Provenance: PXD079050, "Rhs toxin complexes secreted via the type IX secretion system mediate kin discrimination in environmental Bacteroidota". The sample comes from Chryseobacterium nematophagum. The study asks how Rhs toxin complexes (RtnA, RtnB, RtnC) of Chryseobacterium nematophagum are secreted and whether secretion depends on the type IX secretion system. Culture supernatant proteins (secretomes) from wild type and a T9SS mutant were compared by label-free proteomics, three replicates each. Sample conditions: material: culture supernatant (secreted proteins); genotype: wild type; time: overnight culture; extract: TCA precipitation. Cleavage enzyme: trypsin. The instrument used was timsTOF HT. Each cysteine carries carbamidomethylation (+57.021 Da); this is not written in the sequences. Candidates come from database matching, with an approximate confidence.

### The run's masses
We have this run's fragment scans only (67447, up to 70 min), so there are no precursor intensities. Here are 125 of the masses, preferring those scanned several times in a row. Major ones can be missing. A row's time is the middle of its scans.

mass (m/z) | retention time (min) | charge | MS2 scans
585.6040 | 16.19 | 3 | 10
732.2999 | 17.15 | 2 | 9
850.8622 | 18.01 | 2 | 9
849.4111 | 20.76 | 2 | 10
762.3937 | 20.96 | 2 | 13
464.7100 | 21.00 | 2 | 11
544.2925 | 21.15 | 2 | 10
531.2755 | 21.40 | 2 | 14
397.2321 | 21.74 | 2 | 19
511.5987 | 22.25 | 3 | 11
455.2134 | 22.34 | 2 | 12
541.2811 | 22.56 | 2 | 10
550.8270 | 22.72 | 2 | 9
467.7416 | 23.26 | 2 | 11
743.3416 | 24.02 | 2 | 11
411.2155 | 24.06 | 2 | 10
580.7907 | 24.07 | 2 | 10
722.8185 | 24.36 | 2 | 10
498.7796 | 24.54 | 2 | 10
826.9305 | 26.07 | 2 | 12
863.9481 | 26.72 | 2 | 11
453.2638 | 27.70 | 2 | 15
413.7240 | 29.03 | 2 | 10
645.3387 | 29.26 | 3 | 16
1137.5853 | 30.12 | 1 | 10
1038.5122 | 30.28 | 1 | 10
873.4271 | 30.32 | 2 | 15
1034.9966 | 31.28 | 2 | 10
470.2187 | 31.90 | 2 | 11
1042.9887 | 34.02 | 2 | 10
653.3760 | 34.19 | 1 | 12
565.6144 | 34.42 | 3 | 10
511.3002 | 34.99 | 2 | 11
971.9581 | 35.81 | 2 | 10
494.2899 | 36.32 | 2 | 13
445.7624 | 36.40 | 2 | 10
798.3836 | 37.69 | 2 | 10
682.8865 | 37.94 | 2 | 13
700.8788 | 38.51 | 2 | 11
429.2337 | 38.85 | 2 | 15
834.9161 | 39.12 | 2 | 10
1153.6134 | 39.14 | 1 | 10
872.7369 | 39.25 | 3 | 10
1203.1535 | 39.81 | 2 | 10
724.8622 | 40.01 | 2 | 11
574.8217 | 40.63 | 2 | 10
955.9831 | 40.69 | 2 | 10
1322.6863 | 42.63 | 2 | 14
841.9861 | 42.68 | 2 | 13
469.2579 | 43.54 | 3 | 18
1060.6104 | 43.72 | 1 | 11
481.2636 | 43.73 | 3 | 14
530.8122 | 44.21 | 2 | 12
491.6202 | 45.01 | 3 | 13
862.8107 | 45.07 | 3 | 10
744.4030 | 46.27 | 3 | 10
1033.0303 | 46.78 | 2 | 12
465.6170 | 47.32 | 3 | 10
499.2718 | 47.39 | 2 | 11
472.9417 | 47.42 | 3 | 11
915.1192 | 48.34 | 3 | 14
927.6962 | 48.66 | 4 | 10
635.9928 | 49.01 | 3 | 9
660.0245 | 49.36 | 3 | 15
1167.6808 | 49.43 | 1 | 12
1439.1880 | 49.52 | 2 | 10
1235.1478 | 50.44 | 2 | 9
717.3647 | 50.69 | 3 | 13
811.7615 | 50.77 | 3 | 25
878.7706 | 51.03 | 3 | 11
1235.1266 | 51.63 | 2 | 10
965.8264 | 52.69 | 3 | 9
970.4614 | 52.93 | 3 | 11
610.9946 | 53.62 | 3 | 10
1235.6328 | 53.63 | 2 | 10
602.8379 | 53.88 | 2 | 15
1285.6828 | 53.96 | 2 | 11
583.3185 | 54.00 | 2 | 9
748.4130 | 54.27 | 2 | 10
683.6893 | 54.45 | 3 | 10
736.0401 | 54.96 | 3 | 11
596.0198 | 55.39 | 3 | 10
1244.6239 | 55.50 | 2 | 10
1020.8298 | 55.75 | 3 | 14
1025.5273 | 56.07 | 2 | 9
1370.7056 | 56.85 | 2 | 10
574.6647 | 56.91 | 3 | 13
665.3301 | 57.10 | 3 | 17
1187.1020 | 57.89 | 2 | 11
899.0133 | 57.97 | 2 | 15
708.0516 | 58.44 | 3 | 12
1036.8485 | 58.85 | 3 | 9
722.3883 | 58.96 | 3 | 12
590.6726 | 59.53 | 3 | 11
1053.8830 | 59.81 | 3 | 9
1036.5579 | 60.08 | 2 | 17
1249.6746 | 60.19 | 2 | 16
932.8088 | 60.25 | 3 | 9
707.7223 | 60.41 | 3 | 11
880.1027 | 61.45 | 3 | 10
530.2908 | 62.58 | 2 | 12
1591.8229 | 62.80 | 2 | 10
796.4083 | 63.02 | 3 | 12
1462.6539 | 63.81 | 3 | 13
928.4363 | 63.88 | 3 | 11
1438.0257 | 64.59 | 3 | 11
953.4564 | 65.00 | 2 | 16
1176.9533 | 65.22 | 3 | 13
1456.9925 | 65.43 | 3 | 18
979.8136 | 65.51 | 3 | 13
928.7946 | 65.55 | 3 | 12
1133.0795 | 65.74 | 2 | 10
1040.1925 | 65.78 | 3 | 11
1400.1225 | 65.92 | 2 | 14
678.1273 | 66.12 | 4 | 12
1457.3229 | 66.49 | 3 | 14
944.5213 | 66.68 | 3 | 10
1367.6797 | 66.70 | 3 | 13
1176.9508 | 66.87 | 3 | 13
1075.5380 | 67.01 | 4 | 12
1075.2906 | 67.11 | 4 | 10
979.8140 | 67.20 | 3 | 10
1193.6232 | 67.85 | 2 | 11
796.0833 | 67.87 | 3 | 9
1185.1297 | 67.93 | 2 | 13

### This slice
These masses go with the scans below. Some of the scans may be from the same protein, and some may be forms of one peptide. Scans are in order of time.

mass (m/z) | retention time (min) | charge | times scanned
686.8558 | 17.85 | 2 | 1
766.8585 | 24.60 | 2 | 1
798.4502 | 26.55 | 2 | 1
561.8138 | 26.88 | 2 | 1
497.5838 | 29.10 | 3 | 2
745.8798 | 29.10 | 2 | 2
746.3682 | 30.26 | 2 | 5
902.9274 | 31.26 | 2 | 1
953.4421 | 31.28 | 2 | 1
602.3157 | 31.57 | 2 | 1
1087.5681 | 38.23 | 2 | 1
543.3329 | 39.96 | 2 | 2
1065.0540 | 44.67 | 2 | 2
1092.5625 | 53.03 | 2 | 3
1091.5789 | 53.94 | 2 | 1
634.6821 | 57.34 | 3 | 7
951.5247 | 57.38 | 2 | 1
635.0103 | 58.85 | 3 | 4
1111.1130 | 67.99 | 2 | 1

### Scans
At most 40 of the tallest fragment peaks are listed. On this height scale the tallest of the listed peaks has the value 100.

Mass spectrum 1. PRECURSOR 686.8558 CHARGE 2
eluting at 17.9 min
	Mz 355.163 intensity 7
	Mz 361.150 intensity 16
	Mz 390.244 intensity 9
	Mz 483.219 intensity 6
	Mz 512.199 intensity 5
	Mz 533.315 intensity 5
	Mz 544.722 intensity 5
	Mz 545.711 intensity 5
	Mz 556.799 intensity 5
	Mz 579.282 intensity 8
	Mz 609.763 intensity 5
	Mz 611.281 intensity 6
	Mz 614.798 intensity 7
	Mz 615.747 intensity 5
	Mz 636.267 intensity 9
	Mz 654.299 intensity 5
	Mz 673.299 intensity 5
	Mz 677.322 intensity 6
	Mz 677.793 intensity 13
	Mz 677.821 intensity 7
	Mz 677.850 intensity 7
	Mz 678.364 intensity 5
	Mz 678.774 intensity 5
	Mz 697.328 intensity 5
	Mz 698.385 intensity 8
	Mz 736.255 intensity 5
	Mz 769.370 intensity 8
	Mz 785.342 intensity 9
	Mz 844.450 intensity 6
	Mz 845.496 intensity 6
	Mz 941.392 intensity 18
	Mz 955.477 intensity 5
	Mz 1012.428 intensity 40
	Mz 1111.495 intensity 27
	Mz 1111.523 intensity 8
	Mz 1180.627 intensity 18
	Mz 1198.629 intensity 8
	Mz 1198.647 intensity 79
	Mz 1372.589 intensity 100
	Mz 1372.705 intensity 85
Proposed peptide: SSPEQQQVVKDK [0.60] / none of these [0.40]
From: YtxH domain-containing protein (D1631_11820, A0A3M7TG59), if the peptide is right
Annotation: 355.16 internal PEQ, 483.22 internal PEQQ, 512.20 b5-NH3, 611.28 internal PEQQQ, 677.85 p-H2O++, 785.34 b7, 1180.63 y10-H2O, 1198.65 y10, 1372.71 p

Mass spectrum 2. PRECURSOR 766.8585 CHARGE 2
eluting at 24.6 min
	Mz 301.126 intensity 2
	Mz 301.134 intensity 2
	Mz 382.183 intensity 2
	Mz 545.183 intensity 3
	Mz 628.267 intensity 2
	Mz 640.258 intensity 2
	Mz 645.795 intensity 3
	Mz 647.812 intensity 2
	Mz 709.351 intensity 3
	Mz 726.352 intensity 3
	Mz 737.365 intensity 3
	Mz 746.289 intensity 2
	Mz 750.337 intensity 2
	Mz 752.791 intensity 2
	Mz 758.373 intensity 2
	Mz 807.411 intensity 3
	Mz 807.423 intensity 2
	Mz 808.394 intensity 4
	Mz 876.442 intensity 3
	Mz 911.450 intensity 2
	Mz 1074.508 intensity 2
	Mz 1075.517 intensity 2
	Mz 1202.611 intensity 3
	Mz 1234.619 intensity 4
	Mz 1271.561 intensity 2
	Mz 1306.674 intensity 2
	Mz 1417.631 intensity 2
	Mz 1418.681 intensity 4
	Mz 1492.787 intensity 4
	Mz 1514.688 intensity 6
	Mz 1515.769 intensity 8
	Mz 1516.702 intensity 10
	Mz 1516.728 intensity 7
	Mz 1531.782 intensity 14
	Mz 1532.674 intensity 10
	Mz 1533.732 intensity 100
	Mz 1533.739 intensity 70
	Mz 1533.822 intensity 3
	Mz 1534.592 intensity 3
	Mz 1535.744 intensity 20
Proposed peptide: NSEKYSVSSFQEK [0.90]
From: T9SS C-terminal target domain-containing protein (D1632_13315, A0A3M7L9C6)
Annotation: 808.39 b7, 911.45 y8, 1074.51 y9, 1075.52 y9 isotope, 1202.61 y10, 1418.68 y12

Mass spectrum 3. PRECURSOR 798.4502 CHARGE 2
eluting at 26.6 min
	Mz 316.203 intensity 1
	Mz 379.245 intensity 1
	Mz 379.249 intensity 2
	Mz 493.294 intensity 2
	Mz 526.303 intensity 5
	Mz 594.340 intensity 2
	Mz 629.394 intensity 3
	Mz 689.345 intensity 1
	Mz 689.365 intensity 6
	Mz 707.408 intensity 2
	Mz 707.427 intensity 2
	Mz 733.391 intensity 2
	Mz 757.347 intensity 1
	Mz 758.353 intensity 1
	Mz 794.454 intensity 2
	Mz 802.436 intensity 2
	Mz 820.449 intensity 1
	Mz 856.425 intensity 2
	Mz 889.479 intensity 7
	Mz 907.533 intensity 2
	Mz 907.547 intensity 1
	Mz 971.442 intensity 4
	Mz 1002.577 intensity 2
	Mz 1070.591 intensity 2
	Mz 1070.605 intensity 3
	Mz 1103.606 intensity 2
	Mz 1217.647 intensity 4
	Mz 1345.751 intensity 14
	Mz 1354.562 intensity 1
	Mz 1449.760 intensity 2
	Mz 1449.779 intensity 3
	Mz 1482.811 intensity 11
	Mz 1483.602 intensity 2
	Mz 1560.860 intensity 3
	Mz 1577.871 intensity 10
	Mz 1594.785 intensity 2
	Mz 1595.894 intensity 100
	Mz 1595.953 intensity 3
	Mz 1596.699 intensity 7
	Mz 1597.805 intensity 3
Proposed peptide: IHKNTISIYPNPAK [0.99]
From: T9SS C-terminal target domain-containing protein (D1632_13315, A0A3M7L9C6)
Annotation: 379.25 b3, 493.29 b4, 526.30 y5, 594.34 b5, 689.37 y6, 707.43 b6, 733.39 y13-NH3++, 794.45 b7, 802.44 y7, 889.48 y8, 907.53 b8, 1002.58 y9, 1070.61 b9, 1103.61 y10, 1217.65 y11, 1345.75 y12, 1449.78 b13, 1482.81 y13, 1595.89 p

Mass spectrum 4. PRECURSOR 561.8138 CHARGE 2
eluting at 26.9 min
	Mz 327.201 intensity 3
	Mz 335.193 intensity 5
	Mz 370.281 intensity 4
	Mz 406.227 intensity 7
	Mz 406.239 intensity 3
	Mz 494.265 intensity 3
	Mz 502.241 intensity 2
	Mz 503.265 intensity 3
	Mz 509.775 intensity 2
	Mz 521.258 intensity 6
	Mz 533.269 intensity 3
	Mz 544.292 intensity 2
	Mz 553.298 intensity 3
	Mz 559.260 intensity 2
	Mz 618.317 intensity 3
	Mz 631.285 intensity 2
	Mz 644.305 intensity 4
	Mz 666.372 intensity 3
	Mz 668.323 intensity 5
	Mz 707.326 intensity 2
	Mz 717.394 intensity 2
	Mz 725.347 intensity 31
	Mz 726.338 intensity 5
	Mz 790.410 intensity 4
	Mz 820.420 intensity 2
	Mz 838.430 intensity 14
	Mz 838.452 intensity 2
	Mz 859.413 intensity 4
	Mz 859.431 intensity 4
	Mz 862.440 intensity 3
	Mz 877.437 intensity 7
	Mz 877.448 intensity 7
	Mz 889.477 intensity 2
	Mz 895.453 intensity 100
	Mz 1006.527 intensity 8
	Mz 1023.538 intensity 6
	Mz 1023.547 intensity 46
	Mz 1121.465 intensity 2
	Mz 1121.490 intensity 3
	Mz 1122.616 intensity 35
Proposed peptide: VKGLGFDATSK [0.99]
From: T9SS C-terminal target domain-containing protein (D1632_13315, A0A3M7L9C6)
Annotation: 335.19 y3, 406.23 y4, 521.26 y5, 553.30 p-NH3++, 668.32 y6, 717.39 b7, 725.35 y7, 820.42 y8-H2O, 838.43 y8, 877.44 y9-H2O, 889.48 b9, 895.45 y9, 1006.53 y10-NH3, 1023.55 y10, 1122.62 p

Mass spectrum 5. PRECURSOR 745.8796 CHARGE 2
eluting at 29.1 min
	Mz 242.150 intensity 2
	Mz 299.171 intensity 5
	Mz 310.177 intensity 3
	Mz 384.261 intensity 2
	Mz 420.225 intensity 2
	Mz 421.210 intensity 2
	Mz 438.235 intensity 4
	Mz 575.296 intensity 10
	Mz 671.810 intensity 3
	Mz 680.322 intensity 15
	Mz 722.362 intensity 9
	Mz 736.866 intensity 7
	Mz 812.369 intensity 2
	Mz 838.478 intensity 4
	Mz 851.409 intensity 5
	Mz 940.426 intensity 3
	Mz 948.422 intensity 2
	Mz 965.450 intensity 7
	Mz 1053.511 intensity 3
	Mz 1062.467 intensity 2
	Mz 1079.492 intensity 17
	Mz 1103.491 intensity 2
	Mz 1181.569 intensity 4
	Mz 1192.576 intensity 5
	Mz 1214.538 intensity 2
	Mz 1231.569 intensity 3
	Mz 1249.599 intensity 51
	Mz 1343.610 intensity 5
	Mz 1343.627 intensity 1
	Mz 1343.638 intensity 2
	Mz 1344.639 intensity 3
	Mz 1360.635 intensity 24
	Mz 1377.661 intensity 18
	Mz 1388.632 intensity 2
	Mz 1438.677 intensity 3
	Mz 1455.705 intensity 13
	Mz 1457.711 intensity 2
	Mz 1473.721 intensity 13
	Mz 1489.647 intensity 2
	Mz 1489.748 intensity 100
Proposed peptide: IQGLNNEFHQYK [0.99]
From: DUF3472 domain-containing protein (D1632_14290, A0A3M7LB49)
Annotation: 242.15 b2, 299.17 b3, 310.18 y2, 420.23 y3-H2O, 421.21 y3-NH3, 438.24 y3, 575.30 y4, 680.32 y11-H2O++, 722.36 y5, 736.87 p-H2O++, 851.41 y6, 948.42 y7-NH3, 965.45 y7, 1053.51 b9, 1062.47 y8-NH3, 1079.49 y8, 1181.57 b10, 1192.58 y9, 1249.60 y10, 1344.64 b11, 1360.64 y11-NH3, 1377.66 y11

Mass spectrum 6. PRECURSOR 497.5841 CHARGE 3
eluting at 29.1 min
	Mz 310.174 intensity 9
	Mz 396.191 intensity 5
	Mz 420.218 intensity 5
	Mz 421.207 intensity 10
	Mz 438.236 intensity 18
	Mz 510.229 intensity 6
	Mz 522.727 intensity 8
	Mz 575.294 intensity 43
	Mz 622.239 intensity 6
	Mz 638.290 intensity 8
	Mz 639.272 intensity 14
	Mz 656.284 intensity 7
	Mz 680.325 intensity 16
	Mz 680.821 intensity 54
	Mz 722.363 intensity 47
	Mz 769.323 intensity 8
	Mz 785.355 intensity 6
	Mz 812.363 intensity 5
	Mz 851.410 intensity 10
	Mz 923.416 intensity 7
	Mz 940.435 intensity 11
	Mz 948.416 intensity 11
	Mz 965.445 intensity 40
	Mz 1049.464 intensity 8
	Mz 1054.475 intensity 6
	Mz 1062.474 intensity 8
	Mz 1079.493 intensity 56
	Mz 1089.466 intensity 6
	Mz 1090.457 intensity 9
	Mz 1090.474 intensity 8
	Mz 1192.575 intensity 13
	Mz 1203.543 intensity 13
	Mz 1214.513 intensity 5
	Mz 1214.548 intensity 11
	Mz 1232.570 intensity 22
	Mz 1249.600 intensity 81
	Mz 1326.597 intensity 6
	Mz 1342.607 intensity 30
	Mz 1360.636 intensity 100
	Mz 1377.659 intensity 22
Same neutral mass as scan 5, at another charge and at about the same time. The peaks in common include that scan's y4, y5, y6, y7, y8, y9, y10 and y11.
Proposed peptide: IQGLNNEFHQYK [0.99]
From: DUF3472 domain-containing protein (D1632_14290, A0A3M7LB49)
Annotation: 310.17 y2, 421.21 y3-NH3, 438.24 y3, 575.29 y4, 680.33 y11-H2O++, 680.82 y11-NH3++, 722.36 y5, 851.41 y6, 948.42 y7-NH3, 965.45 y7, 1062.47 y8-NH3, 1079.49 y8, 1192.58 y9, 1232.57 y10-NH3, 1249.60 y10, 1360.64 y11-NH3, 1377.66 y11

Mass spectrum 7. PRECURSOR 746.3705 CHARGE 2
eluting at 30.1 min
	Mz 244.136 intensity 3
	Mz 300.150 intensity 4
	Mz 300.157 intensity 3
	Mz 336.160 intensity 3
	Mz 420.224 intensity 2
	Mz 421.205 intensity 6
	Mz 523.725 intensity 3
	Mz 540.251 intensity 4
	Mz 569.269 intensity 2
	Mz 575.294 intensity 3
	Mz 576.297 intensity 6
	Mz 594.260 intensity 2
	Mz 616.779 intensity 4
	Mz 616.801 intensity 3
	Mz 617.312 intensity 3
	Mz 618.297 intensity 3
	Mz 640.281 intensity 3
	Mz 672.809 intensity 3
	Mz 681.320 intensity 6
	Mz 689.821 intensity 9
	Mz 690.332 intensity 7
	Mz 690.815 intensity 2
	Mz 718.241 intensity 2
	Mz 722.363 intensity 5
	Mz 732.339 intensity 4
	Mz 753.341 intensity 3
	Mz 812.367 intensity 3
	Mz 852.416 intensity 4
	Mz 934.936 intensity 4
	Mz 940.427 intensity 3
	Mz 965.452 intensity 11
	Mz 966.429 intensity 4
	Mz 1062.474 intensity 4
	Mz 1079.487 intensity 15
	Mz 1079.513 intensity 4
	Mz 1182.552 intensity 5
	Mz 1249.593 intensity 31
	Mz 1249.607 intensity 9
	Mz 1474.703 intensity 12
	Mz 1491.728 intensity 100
Relative to scan 5, the neutral mass is about 0.98 Da heavier. The peaks in common include scan 5's y4, y5, y7, y8 and y10. Moved by the same mass: that scan's b3 to 300.16, b10 to 1182.55.
Proposed peptide: IQ[Deamidated]GLNNEFHQYK [0.99]
From: DUF3472 domain-containing protein (D1632_14290, A0A3M7LB49)
Annotation: 300.16 b3, 420.22 y3-H2O, 421.21 y3-NH3, 540.25 y8++, 575.29 y4, 616.78 y10-NH3++, 681.32 y11-NH3++, 689.82 y11++, 722.36 y5, 753.34 b7-NH3, 965.45 y7, 1062.47 y8-NH3, 1079.49 y8, 1182.55 b10, 1249.59 y10, 1491.73 p

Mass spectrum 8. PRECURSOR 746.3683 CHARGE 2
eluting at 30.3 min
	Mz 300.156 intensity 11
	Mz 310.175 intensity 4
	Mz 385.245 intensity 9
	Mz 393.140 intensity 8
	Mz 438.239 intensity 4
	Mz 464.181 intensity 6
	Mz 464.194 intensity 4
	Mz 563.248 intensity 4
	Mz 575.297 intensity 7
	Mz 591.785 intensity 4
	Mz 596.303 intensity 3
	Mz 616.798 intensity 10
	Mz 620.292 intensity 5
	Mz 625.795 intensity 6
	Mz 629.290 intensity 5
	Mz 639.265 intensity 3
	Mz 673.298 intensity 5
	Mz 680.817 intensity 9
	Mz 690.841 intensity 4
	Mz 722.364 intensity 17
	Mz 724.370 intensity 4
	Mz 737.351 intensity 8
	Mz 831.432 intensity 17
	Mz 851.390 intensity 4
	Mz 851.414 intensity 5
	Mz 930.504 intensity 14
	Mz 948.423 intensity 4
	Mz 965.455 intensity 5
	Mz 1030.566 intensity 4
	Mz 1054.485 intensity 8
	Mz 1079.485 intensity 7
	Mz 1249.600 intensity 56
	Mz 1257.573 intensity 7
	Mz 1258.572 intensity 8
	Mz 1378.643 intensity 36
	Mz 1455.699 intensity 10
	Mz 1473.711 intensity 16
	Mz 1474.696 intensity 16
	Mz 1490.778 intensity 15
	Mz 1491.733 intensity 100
The same precursor as scan 7 and at about the same time. Shared peaks include scan 7's b3, y4, y5, y7, y8 and y10.
Proposed peptide: IQ[Deamidated]GLNNEFHQYK [0.98]
From: DUF3472 domain-containing protein (D1632_14290, A0A3M7LB49)
Annotation: 300.16 b3, 310.18 y2, 438.24 y3, 575.30 y4, 591.79 b10++, 616.80 y10-NH3++, 680.82 y11-H2O++, 722.36 y5, 737.35 p-H2O++, 851.41 y6, 948.42 y7-NH3, 965.46 y7, 1054.49 b9, 1079.49 y8, 1249.60 y10, 1378.64 y11, 1491.73 p

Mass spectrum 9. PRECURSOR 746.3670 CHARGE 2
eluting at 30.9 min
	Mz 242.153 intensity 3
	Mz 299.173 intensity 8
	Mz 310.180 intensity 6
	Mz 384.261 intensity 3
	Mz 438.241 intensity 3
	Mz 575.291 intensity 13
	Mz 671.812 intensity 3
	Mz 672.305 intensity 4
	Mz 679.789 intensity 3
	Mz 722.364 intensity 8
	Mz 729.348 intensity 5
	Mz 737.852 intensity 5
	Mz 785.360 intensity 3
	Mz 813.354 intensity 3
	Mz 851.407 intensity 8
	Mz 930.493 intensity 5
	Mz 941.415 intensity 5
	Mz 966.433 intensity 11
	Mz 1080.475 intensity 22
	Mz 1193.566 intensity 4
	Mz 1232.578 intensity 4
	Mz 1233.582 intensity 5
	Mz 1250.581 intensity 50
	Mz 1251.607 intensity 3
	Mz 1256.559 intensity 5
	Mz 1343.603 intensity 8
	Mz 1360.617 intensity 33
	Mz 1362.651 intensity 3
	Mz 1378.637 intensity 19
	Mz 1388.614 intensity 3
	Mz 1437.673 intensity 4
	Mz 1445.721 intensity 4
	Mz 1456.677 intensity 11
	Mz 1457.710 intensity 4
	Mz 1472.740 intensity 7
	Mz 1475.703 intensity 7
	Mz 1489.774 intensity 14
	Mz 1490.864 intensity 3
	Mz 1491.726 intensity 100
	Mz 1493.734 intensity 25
The same precursor as scan 8. A modification may sit on another residue here, which would move the fragments between the two sites. Shared peaks include that scan's y2, y3, y4, y5, y6 and y11.
Proposed peptide: IQGLNN[Deamidated]EFHQYK [0.98]
From: DUF3472 domain-containing protein (D1632_14290, A0A3M7LB49)
Annotation: 242.15 b2, 299.17 b3, 310.18 y2, 438.24 y3, 575.29 y4, 722.36 y5, 737.85 p-NH3++, 851.41 y6, 966.43 y7, 1080.48 y8, 1193.57 y9, 1232.58 y10-H2O, 1233.58 y10-H2O isotope, 1250.58 y10, 1360.62 y11-H2O, 1378.64 y11, 1491.73 p

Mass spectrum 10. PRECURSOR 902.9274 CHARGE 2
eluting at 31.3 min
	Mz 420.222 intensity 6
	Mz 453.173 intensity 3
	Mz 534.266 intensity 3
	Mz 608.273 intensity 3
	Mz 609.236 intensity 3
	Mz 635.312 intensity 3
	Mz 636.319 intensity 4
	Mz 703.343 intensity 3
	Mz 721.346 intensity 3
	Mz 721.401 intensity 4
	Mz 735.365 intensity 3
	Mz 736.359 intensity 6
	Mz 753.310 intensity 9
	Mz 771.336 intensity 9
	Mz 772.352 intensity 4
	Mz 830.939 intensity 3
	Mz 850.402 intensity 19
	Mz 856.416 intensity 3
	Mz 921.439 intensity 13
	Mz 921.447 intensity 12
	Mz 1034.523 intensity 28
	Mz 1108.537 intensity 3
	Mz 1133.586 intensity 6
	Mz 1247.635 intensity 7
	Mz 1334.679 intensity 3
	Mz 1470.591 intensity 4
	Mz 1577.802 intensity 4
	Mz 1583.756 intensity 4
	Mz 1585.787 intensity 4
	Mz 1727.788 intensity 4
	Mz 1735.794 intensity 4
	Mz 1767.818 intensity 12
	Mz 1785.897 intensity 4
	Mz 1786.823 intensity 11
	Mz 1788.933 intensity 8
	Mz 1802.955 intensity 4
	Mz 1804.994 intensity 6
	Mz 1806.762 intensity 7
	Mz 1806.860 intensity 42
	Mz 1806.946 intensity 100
Proposed peptide: YGYSSNVLANTTNGSTR [0.99]
From: T9SS C-terminal target domain-containing protein (D1632_13315, A0A3M7L9C6)
Annotation: 420.22 y4, 453.17 b4-H2O, 534.27 y5, 635.31 y6, 736.36 y7, 771.34 b7, 850.40 y8, 921.44 y9, 1034.52 y10, 1133.59 y11, 1247.64 y12, 1334.68 y13

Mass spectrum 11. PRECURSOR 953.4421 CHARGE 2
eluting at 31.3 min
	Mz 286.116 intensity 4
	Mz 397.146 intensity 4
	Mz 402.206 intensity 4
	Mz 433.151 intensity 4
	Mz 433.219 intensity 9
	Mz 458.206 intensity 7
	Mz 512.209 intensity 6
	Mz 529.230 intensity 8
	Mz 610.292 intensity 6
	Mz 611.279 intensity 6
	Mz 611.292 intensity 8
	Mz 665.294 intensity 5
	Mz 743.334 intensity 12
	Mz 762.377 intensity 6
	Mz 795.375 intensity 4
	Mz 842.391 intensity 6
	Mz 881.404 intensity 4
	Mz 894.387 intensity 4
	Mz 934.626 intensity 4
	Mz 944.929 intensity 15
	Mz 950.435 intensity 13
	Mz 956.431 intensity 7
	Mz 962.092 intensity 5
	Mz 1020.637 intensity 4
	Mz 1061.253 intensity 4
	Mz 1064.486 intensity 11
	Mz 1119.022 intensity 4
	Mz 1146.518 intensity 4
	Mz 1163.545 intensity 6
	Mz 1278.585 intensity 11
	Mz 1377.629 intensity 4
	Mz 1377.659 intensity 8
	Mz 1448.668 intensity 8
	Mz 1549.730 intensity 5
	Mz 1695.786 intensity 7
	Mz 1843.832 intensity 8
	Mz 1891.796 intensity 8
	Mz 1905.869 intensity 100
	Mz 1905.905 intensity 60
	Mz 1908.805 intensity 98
Proposed peptide: GNNATAVDVNGMTVEGGSGR [0.99]
From: T9SS C-terminal target domain-containing protein (D1632_13315, A0A3M7L9C6)
Annotation: 286.12 b3, 433.22 y5, 458.21 b5, 512.21 b6-NH3, 529.23 b6, 610.29 b7-H2O, 611.28 b7-NH3, 743.33 b8, 762.38 y8, 842.39 b9, 944.93 p-NH3++, 950.44 y10, 956.43 b10, 1064.49 y11, 1146.52 y12-NH3, 1163.55 y12, 1278.59 y13, 1377.63 y14, 1448.67 y15, 1549.73 y16, 1905.87 p

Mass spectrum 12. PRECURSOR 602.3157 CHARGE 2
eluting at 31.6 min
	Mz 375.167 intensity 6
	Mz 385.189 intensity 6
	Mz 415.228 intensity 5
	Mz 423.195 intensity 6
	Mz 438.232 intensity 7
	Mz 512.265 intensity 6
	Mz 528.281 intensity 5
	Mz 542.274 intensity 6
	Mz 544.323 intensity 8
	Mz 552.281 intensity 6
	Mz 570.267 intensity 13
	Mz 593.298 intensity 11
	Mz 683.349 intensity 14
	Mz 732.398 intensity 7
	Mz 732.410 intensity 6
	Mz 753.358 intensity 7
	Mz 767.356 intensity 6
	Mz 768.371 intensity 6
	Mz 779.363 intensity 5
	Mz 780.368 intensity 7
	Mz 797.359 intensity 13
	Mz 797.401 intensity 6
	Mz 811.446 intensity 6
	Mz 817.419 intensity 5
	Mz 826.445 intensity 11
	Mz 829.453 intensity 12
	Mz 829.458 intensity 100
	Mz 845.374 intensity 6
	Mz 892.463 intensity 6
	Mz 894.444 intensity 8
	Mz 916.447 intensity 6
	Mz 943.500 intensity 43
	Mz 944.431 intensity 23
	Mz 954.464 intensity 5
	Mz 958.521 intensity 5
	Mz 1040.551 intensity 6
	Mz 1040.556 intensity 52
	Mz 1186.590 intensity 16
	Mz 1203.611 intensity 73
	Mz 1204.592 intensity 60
Proposed peptide: YPNPSTHFIK [0.99]
From: DUF3472 domain-containing protein (D1632_14290, A0A3M7LB49)
Annotation: 375.17 b3, 415.23 y7++, 423.20 internal PSTH, 512.27 y9-NH3++, 544.32 y4, 570.27 internal PSTHF, 593.30 p-H2O++, 683.35 internal PSTHFI, 732.40 y6, 797.36 b7, 811.45 y7-H2O, 829.46 y7, 943.50 y8, 944.43 b8, 1040.55 y9, 1203.61 p

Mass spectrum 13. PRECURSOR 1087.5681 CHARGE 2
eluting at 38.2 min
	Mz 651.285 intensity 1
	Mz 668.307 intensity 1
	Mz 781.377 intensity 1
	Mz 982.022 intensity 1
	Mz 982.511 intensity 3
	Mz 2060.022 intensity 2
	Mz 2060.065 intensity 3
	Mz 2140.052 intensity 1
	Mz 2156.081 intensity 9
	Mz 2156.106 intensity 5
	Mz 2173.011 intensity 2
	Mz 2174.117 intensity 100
Proposed peptide: NPGVDNAIIIHEYAHGLANR [0.60] / none of these [0.40]
From: T9SS C-terminal target domain-containing protein (D1632_13315, A0A3M7L9C6), if the peptide is right
Annotation: 651.29 b7-NH3, 668.31 b7, 781.38 b8, 982.02 y18++, 2060.07 y19, 2174.12 p

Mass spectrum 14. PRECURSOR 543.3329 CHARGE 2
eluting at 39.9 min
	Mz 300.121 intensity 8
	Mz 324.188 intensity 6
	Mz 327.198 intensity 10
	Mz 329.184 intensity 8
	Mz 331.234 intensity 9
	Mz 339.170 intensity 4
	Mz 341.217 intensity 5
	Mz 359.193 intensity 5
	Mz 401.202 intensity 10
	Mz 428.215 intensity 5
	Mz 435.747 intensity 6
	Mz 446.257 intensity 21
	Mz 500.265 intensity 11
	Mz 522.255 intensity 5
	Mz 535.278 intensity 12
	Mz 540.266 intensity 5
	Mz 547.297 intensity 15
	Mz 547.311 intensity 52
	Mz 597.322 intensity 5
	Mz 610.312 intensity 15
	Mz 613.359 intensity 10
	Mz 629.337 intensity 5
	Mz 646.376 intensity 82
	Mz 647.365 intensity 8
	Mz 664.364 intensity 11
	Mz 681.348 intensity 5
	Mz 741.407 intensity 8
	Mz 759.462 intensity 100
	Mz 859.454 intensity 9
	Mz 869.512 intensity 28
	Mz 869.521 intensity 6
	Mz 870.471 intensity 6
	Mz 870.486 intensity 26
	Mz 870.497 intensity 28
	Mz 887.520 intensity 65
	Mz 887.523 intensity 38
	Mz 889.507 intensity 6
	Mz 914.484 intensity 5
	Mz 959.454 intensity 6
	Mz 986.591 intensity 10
Proposed peptide: VVQLVTDALK [0.99]
From: T9SS C-terminal target domain-containing protein (D1632_13315, A0A3M7L9C6)
Annotation: 327.20 b3, 331.23 y3, 341.22 internal VQL, 401.20 internal TDAL, 435.75 y8-NH3++, 446.26 y4, 547.31 y5, 646.38 y6, 759.46 y7, 869.51 y8-H2O, 870.50 y8-NH3, 887.52 y8, 986.59 y9

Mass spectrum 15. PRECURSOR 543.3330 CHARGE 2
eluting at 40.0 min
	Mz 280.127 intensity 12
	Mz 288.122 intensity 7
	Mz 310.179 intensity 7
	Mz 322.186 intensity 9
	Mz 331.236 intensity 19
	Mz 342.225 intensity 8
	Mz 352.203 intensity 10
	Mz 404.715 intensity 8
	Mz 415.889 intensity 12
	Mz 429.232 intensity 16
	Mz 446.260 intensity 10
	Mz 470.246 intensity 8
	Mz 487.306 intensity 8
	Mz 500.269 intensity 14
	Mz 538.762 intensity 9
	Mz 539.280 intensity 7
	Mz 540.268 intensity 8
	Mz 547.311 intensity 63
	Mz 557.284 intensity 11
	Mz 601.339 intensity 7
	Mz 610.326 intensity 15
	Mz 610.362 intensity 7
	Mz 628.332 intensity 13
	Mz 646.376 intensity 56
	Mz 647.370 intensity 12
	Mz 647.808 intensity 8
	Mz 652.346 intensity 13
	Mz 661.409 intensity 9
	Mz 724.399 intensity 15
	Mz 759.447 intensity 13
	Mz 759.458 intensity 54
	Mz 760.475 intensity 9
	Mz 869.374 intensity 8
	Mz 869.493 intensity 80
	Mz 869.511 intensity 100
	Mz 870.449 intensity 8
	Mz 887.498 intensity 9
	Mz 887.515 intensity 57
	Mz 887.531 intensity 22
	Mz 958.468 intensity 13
The same precursor as scan 14 and at about the same time. Shared peaks include that scan's y3, y4, y5, y6, y7 and y8.
Proposed peptide: VVQLVTDALK [0.99]
From: T9SS C-terminal target domain-containing protein (D1632_13315, A0A3M7L9C6)
Annotation: 310.18 b3-NH3, 331.24 y3, 429.23 y4-NH3, 446.26 y4, 547.31 y5, 646.38 y6, 759.46 y7, 869.51 y8-H2O, 887.52 y8

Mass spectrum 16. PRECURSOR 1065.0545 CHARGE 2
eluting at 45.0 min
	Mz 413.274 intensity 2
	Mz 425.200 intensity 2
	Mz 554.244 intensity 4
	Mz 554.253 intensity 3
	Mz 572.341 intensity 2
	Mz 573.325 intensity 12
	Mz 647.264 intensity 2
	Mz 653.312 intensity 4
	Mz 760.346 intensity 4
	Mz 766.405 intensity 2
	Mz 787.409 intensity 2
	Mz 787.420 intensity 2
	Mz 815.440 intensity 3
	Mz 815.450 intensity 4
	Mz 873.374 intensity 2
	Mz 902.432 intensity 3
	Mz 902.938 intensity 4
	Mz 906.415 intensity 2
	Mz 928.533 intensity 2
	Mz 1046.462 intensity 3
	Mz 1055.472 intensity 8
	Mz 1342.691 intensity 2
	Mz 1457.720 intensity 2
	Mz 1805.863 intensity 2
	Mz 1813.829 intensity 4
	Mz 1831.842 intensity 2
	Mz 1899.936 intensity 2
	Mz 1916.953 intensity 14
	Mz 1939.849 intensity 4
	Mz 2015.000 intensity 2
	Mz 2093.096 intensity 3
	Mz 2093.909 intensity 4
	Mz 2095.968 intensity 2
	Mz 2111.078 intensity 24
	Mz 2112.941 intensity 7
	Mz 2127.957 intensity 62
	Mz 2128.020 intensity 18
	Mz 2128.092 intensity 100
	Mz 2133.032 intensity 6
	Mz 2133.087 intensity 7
Proposed peptide: IVLSGTTDGNNEIEISELPK [0.90]
From: DUF3472 domain-containing protein (D1632_14290, A0A3M7LB49)
Annotation: 413.27 b4, 573.33 y5, 787.42 b8, 815.45 y7, 902.43 y17++, 902.94 y17++ isotope, 928.53 y8, 1342.69 y12, 1457.72 y13, 1899.94 y18-NH3, 1916.95 y18
Further peaks fit a co-eluting peptide: TSQNSELNNMQDLVEDYK, charge 2, m/z 1064.48; its peaks: 425.20 y3, 554.24 y4, 647.26 b6, 653.31 y5, 760.35 b7

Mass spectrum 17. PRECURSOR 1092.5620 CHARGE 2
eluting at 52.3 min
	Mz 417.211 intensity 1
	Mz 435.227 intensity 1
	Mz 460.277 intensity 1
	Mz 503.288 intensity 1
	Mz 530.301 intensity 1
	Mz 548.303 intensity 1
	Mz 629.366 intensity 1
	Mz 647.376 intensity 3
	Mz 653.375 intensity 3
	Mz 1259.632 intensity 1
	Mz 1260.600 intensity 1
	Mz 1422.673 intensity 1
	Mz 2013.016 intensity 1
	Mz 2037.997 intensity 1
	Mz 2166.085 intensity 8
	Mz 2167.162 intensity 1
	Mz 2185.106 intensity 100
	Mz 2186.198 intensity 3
Proposed peptide: GIYTIVLYDQNNTN[Deamidated]IEALK as its M+1 isotope [0.65] / GIYTIVLYDQ[Deamidated]NNTNIEALK as its M+1 isotope [0.20] / none of these [0.15]
From: DUF3472 domain-containing protein (D1632_14290, A0A3M7LB49)
Annotation for the first candidate: 417.21 b4-H2O, 435.23 b4, 460.28 y4, 530.30 b5-H2O, 548.30 b5, 629.37 b6-H2O, 647.38 b6, 1260.60 y11, 2013.02 y17

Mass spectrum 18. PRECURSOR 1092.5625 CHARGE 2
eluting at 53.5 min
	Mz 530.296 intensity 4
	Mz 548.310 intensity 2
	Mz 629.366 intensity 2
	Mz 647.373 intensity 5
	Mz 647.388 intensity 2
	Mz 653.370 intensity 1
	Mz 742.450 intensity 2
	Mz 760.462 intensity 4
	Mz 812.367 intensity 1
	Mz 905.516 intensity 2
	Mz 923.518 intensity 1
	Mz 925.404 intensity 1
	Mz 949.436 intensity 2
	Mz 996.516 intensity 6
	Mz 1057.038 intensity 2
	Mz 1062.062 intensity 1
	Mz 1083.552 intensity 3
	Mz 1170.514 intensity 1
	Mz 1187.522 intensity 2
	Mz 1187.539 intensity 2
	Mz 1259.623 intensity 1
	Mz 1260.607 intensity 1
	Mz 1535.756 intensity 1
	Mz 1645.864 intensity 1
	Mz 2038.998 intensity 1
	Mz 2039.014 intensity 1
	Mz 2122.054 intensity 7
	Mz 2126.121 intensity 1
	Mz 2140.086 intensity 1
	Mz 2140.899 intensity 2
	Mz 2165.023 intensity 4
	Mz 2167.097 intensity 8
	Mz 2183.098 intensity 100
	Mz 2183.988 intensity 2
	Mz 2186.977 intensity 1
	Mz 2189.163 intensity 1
Proposed peptide: GIYTIVLYDQN[Deamidated]NTNIEALK as its M+1 isotope [0.65] / GIYTIVLYDQ[Deamidated]NNTNIEALK as its M+1 isotope [0.20] / none of these [0.15]
From: DUF3472 domain-containing protein (D1632_14290, A0A3M7LB49)
Annotation for the first candidate: 530.30 b5-H2O, 548.31 b5, 629.37 b6-H2O, 647.37 b6, 742.45 b7-H2O, 760.46 b7, 905.52 b8-H2O, 923.52 b8, 1083.55 p-NH3++, 1260.61 y11, 2126.12 y18

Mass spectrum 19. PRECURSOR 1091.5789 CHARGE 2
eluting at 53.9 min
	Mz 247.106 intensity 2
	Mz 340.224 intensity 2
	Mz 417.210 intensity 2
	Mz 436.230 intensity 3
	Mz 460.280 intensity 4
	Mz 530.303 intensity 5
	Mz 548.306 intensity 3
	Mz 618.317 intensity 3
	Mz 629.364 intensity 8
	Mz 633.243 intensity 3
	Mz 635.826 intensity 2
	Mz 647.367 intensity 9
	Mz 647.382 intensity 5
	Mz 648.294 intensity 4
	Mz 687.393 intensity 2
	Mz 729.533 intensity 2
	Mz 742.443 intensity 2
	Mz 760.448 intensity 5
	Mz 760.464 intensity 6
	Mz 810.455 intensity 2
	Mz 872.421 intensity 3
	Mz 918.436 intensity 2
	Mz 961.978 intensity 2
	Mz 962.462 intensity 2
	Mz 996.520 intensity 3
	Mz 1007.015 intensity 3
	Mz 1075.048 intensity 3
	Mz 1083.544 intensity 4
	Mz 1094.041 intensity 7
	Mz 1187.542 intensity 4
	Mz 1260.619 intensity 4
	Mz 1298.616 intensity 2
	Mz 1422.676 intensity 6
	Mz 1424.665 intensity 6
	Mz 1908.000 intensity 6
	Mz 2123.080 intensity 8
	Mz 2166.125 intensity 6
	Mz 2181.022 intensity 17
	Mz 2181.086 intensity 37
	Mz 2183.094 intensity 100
Proposed peptide: GIYTIVLYDQNNTNIEALK [0.90]
From: DUF3472 domain-containing protein (D1632_14290, A0A3M7LB49)
Annotation: 417.21 b4-H2O, 460.28 y4, 530.30 b5-H2O, 548.31 b5, 629.36 b6-H2O, 647.38 b6, 687.39 y6, 742.44 b7-H2O, 760.46 b7, 1422.68 y12

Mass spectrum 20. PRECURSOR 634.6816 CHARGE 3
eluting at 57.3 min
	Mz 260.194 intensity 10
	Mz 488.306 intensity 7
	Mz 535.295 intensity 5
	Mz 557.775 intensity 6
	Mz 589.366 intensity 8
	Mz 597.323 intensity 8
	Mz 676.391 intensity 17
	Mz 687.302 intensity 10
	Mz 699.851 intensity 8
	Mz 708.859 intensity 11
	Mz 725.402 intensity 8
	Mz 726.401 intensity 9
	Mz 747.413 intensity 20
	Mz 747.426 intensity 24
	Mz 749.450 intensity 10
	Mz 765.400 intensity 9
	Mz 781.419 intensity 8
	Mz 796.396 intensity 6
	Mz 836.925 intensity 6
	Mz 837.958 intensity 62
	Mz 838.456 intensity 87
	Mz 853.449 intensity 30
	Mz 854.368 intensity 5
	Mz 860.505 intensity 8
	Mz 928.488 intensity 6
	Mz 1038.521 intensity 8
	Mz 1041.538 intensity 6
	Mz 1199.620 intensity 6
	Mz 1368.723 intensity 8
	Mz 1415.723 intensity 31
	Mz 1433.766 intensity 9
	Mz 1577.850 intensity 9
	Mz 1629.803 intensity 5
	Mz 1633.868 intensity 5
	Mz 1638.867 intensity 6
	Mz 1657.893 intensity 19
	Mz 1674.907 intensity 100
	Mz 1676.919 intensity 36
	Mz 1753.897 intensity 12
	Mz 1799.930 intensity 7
Proposed peptide: LNPQQAFDKLASTIDLK [0.99]
From: T9SS C-terminal target domain-containing protein (D1632_13315, A0A3M7L9C6)
Annotation: 260.19 y2, 488.31 y4, 589.37 y5, 676.39 y6, 725.40 y13++, 747.43 y7, 837.96 y15++, 838.46 y15++ isotope, 860.51 y8, 1577.85 y14, 1657.89 y15-NH3, 1674.91 y15

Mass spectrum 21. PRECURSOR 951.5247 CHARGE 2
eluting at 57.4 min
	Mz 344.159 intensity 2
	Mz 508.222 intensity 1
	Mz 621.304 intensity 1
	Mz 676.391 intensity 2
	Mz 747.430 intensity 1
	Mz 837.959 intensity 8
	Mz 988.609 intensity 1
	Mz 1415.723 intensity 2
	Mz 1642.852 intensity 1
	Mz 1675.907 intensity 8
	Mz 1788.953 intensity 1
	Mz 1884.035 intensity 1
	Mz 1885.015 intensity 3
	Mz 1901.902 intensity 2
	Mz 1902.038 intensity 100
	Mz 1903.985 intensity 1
The same neutral mass as scan 20, at another charge and at about the same time. Shared peaks include scan 20's y6, y7 and y15++.
Proposed peptide: LNPQQAFDKLASTIDLK [0.90]
From: T9SS C-terminal target domain-containing protein (D1632_13315, A0A3M7L9C6)
Annotation: 676.39 y6, 747.43 y7, 837.96 y15++, 988.61 y9, 1642.85 b15, 1788.95 y16, 1902.04 p

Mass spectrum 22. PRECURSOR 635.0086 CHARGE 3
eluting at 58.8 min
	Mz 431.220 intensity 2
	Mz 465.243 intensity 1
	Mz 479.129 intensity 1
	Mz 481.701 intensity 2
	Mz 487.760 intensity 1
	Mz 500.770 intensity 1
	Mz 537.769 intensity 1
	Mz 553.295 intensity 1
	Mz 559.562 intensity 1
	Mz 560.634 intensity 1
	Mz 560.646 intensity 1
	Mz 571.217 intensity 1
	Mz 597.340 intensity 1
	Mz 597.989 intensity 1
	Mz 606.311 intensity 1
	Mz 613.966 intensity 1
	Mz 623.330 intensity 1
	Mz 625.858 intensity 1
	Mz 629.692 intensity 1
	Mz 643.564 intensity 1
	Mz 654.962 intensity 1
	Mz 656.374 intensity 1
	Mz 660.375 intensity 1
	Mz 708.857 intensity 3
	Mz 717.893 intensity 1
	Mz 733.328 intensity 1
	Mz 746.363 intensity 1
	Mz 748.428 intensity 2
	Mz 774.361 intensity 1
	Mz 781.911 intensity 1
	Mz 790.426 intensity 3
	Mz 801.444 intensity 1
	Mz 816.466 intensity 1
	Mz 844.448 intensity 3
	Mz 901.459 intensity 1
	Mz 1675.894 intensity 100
Proposed peptide: no peptide assigned

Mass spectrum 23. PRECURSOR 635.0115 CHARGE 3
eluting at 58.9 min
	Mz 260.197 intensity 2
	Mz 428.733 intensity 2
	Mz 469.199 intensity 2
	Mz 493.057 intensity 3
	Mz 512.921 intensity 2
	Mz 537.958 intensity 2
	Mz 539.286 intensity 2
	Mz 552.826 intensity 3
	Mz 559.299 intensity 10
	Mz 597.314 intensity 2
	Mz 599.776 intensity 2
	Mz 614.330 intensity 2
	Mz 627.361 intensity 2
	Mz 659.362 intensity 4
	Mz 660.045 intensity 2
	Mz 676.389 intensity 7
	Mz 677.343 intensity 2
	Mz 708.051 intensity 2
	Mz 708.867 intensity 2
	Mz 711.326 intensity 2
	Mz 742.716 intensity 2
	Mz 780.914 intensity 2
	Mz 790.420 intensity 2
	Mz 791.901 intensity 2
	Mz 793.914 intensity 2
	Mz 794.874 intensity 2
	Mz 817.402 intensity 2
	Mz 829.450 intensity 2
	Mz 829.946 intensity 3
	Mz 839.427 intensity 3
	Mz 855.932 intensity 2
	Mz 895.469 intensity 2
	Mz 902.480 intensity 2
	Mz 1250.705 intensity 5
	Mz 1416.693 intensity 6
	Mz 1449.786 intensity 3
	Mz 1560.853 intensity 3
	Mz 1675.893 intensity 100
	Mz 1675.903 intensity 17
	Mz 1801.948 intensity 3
Proposed peptide: LNPQ[Deamidated]QAFDKLASTIDLK [0.45] / LN[Deamidated]PQQAFDKLASTIDLK [0.25] / LNPQQ[Deamidated]AFDKLASTIDLK [0.15] / none of these [0.15]
The site of the modification is ambiguous.
From: T9SS C-terminal target domain-containing protein (D1632_13315, A0A3M7L9C6)
Annotation for the first candidate: 260.20 y2, 559.30 y15+++, 597.31 y16+++, 614.33 b11++, 659.36 y6-NH3, 676.39 y6, 780.91 y14-H2O++, 829.45 y15-H2O++, 829.95 y15-NH3++, 895.47 y16++, 1250.71 y11, 1449.79 y13, 1560.85 y14-H2O, 1675.89 y15

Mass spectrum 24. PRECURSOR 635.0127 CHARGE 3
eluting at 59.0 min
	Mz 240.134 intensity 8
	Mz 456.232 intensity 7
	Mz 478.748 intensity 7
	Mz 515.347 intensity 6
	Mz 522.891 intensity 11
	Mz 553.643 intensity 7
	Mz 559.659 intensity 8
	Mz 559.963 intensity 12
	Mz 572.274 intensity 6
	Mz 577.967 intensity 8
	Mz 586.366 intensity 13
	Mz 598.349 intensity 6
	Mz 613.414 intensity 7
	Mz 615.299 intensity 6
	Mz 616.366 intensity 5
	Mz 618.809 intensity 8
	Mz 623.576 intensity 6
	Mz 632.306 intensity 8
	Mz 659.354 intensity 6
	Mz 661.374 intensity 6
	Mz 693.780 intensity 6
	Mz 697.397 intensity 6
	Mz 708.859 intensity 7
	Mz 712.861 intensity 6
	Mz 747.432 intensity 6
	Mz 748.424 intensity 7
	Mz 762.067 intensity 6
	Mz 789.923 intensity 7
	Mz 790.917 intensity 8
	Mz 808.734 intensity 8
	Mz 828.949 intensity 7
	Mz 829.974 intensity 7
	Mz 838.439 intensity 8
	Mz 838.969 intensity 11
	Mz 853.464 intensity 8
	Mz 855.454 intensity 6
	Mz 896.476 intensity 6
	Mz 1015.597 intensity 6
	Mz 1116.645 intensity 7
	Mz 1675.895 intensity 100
Proposed peptide: LNPQ[Deamidated]QAFDKLASTIDLK [0.30] / LNPQQ[Deamidated]AFDKLASTIDLK [0.25] / none of these [0.45]
The site of the modification is ambiguous.
From: T9SS C-terminal target domain-containing protein (D1632_13315, A0A3M7L9C6), if the peptide is right
Annotation for the first candidate: 661.37 y12++, 747.43 y7, 789.92 y14++, 1675.90 y15

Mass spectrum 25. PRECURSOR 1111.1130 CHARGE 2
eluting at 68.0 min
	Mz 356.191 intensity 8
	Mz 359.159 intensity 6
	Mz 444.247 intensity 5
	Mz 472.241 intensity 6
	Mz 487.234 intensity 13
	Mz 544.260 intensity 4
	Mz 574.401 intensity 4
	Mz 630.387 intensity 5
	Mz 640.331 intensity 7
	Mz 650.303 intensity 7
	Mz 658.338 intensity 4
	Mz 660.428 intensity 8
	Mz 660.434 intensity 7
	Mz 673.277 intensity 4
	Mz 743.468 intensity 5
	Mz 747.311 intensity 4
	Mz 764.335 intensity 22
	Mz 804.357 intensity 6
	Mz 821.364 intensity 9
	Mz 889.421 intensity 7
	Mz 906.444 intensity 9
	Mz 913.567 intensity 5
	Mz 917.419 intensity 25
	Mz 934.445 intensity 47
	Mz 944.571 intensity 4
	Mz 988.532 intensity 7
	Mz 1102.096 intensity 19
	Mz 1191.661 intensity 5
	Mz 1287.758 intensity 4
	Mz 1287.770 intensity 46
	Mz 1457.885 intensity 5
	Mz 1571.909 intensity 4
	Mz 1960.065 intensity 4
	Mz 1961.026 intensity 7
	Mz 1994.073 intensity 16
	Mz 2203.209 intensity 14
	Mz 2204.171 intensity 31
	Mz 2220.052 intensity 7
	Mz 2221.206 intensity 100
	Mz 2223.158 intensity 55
Proposed peptide: VQQMYNGLPVFNAVSTILVK [0.90]
From: T9SS C-terminal target domain-containing protein (D1632_13315, A0A3M7L9C6)
Annotation: 356.19 b3, 487.23 b4, 650.30 b5, 660.43 y6, 747.31 b6-NH3, 764.34 b6, 821.36 b7, 906.44 a8, 917.42 b8-NH3, 934.45 b8, 944.57 y9, 988.53 y18-H2O++, 1102.10 p-H2O++, 1287.77 y12, 1457.89 y14, 1571.91 y15, 1994.07 y18, 2221.21 p
Further peaks fit a co-eluting peptide: AATDISVM[Oxidation]NIDYAVLQEILK, charge 2, m/z 1112.08; its peaks: 359.16 b4, 472.24 b5, 658.34 b7, 743.47 y6, 913.57 y8, 1191.66 y10

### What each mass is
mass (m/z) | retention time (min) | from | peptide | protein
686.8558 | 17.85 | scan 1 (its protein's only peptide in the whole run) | SSPEQQQVVKDK (uncertain) | YtxH domain-containing protein (A0A3M7TG59), if the peptide is right (rests on one peptide)
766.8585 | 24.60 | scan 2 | NSEKYSVSSFQEK | T9SS C-terminal target domain-containing protein (A0A3M7L9C6)
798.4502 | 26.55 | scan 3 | IHKNTISIYPNPAK | T9SS C-terminal target domain-containing protein (A0A3M7L9C6)
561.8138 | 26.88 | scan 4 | VKGLGFDATSK | T9SS C-terminal target domain-containing protein (A0A3M7L9C6)
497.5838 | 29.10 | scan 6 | IQGLNNEFHQYK | DUF3472 domain-containing protein (A0A3M7LB49)
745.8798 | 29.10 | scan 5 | IQGLNNEFHQYK | DUF3472 domain-containing protein (A0A3M7LB49)
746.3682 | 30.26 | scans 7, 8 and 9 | IQ[Deamidated]GLNNEFHQYK | DUF3472 domain-containing protein (A0A3M7LB49)
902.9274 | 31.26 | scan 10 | YGYSSNVLANTTNGSTR | T9SS C-terminal target domain-containing protein (A0A3M7L9C6)
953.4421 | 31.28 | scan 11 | GNNATAVDVNGMTVEGGSGR | T9SS C-terminal target domain-containing protein (A0A3M7L9C6)
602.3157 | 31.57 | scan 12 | YPNPSTHFIK | DUF3472 domain-containing protein (A0A3M7LB49)
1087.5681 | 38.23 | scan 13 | NPGVDNAIIIHEYAHGLANR (uncertain) | T9SS C-terminal target domain-containing protein (A0A3M7L9C6), if the peptide is right
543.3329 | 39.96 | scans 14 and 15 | VVQLVTDALK | T9SS C-terminal target domain-containing protein (A0A3M7L9C6)
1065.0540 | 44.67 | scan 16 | IVLSGTTDGNNEIEISELPK | DUF3472 domain-containing protein (A0A3M7LB49)
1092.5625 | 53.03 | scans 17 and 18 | GIYTIVLYDQN[Deamidated]NTNIEALK as its M+1 isotope (uncertain) | DUF3472 domain-containing protein (A0A3M7LB49)
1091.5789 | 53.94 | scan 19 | GIYTIVLYDQNNTNIEALK | DUF3472 domain-containing protein (A0A3M7LB49)
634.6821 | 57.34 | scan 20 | LNPQQAFDKLASTIDLK | T9SS C-terminal target domain-containing protein (A0A3M7L9C6)
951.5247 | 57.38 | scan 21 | LNPQQAFDKLASTIDLK | T9SS C-terminal target domain-containing protein (A0A3M7L9C6)
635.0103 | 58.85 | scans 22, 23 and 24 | LNPQ[Deamidated]QAFDKLASTIDLK (site uncertain) | T9SS C-terminal target domain-containing protein (A0A3M7L9C6)
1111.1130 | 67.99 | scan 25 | VQQMYNGLPVFNAVSTILVK | T9SS C-terminal target domain-containing protein (A0A3M7L9C6)

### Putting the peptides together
- Scans 2, 3, 4, 10, 11, 14, 15, 20, 21, 23 and 25: 8 peptides of T9SS C-terminal target domain-containing protein (D1632_13315, A0A3M7L9C6). These scans cover residues 65-84, 109-138, 309-328, 697-723, 798-811 and 866-876 of its 881 residues. Scans 13 and 24 may belong here too.
- Scans 5, 6, 7, 8, 9, 12, 16, 17, 18 and 19: 4 peptides of DUF3472 domain-containing protein (D1632_14290, A0A3M7LB49). These scans cover residues 481-502 and 511-549 of its 553 residues.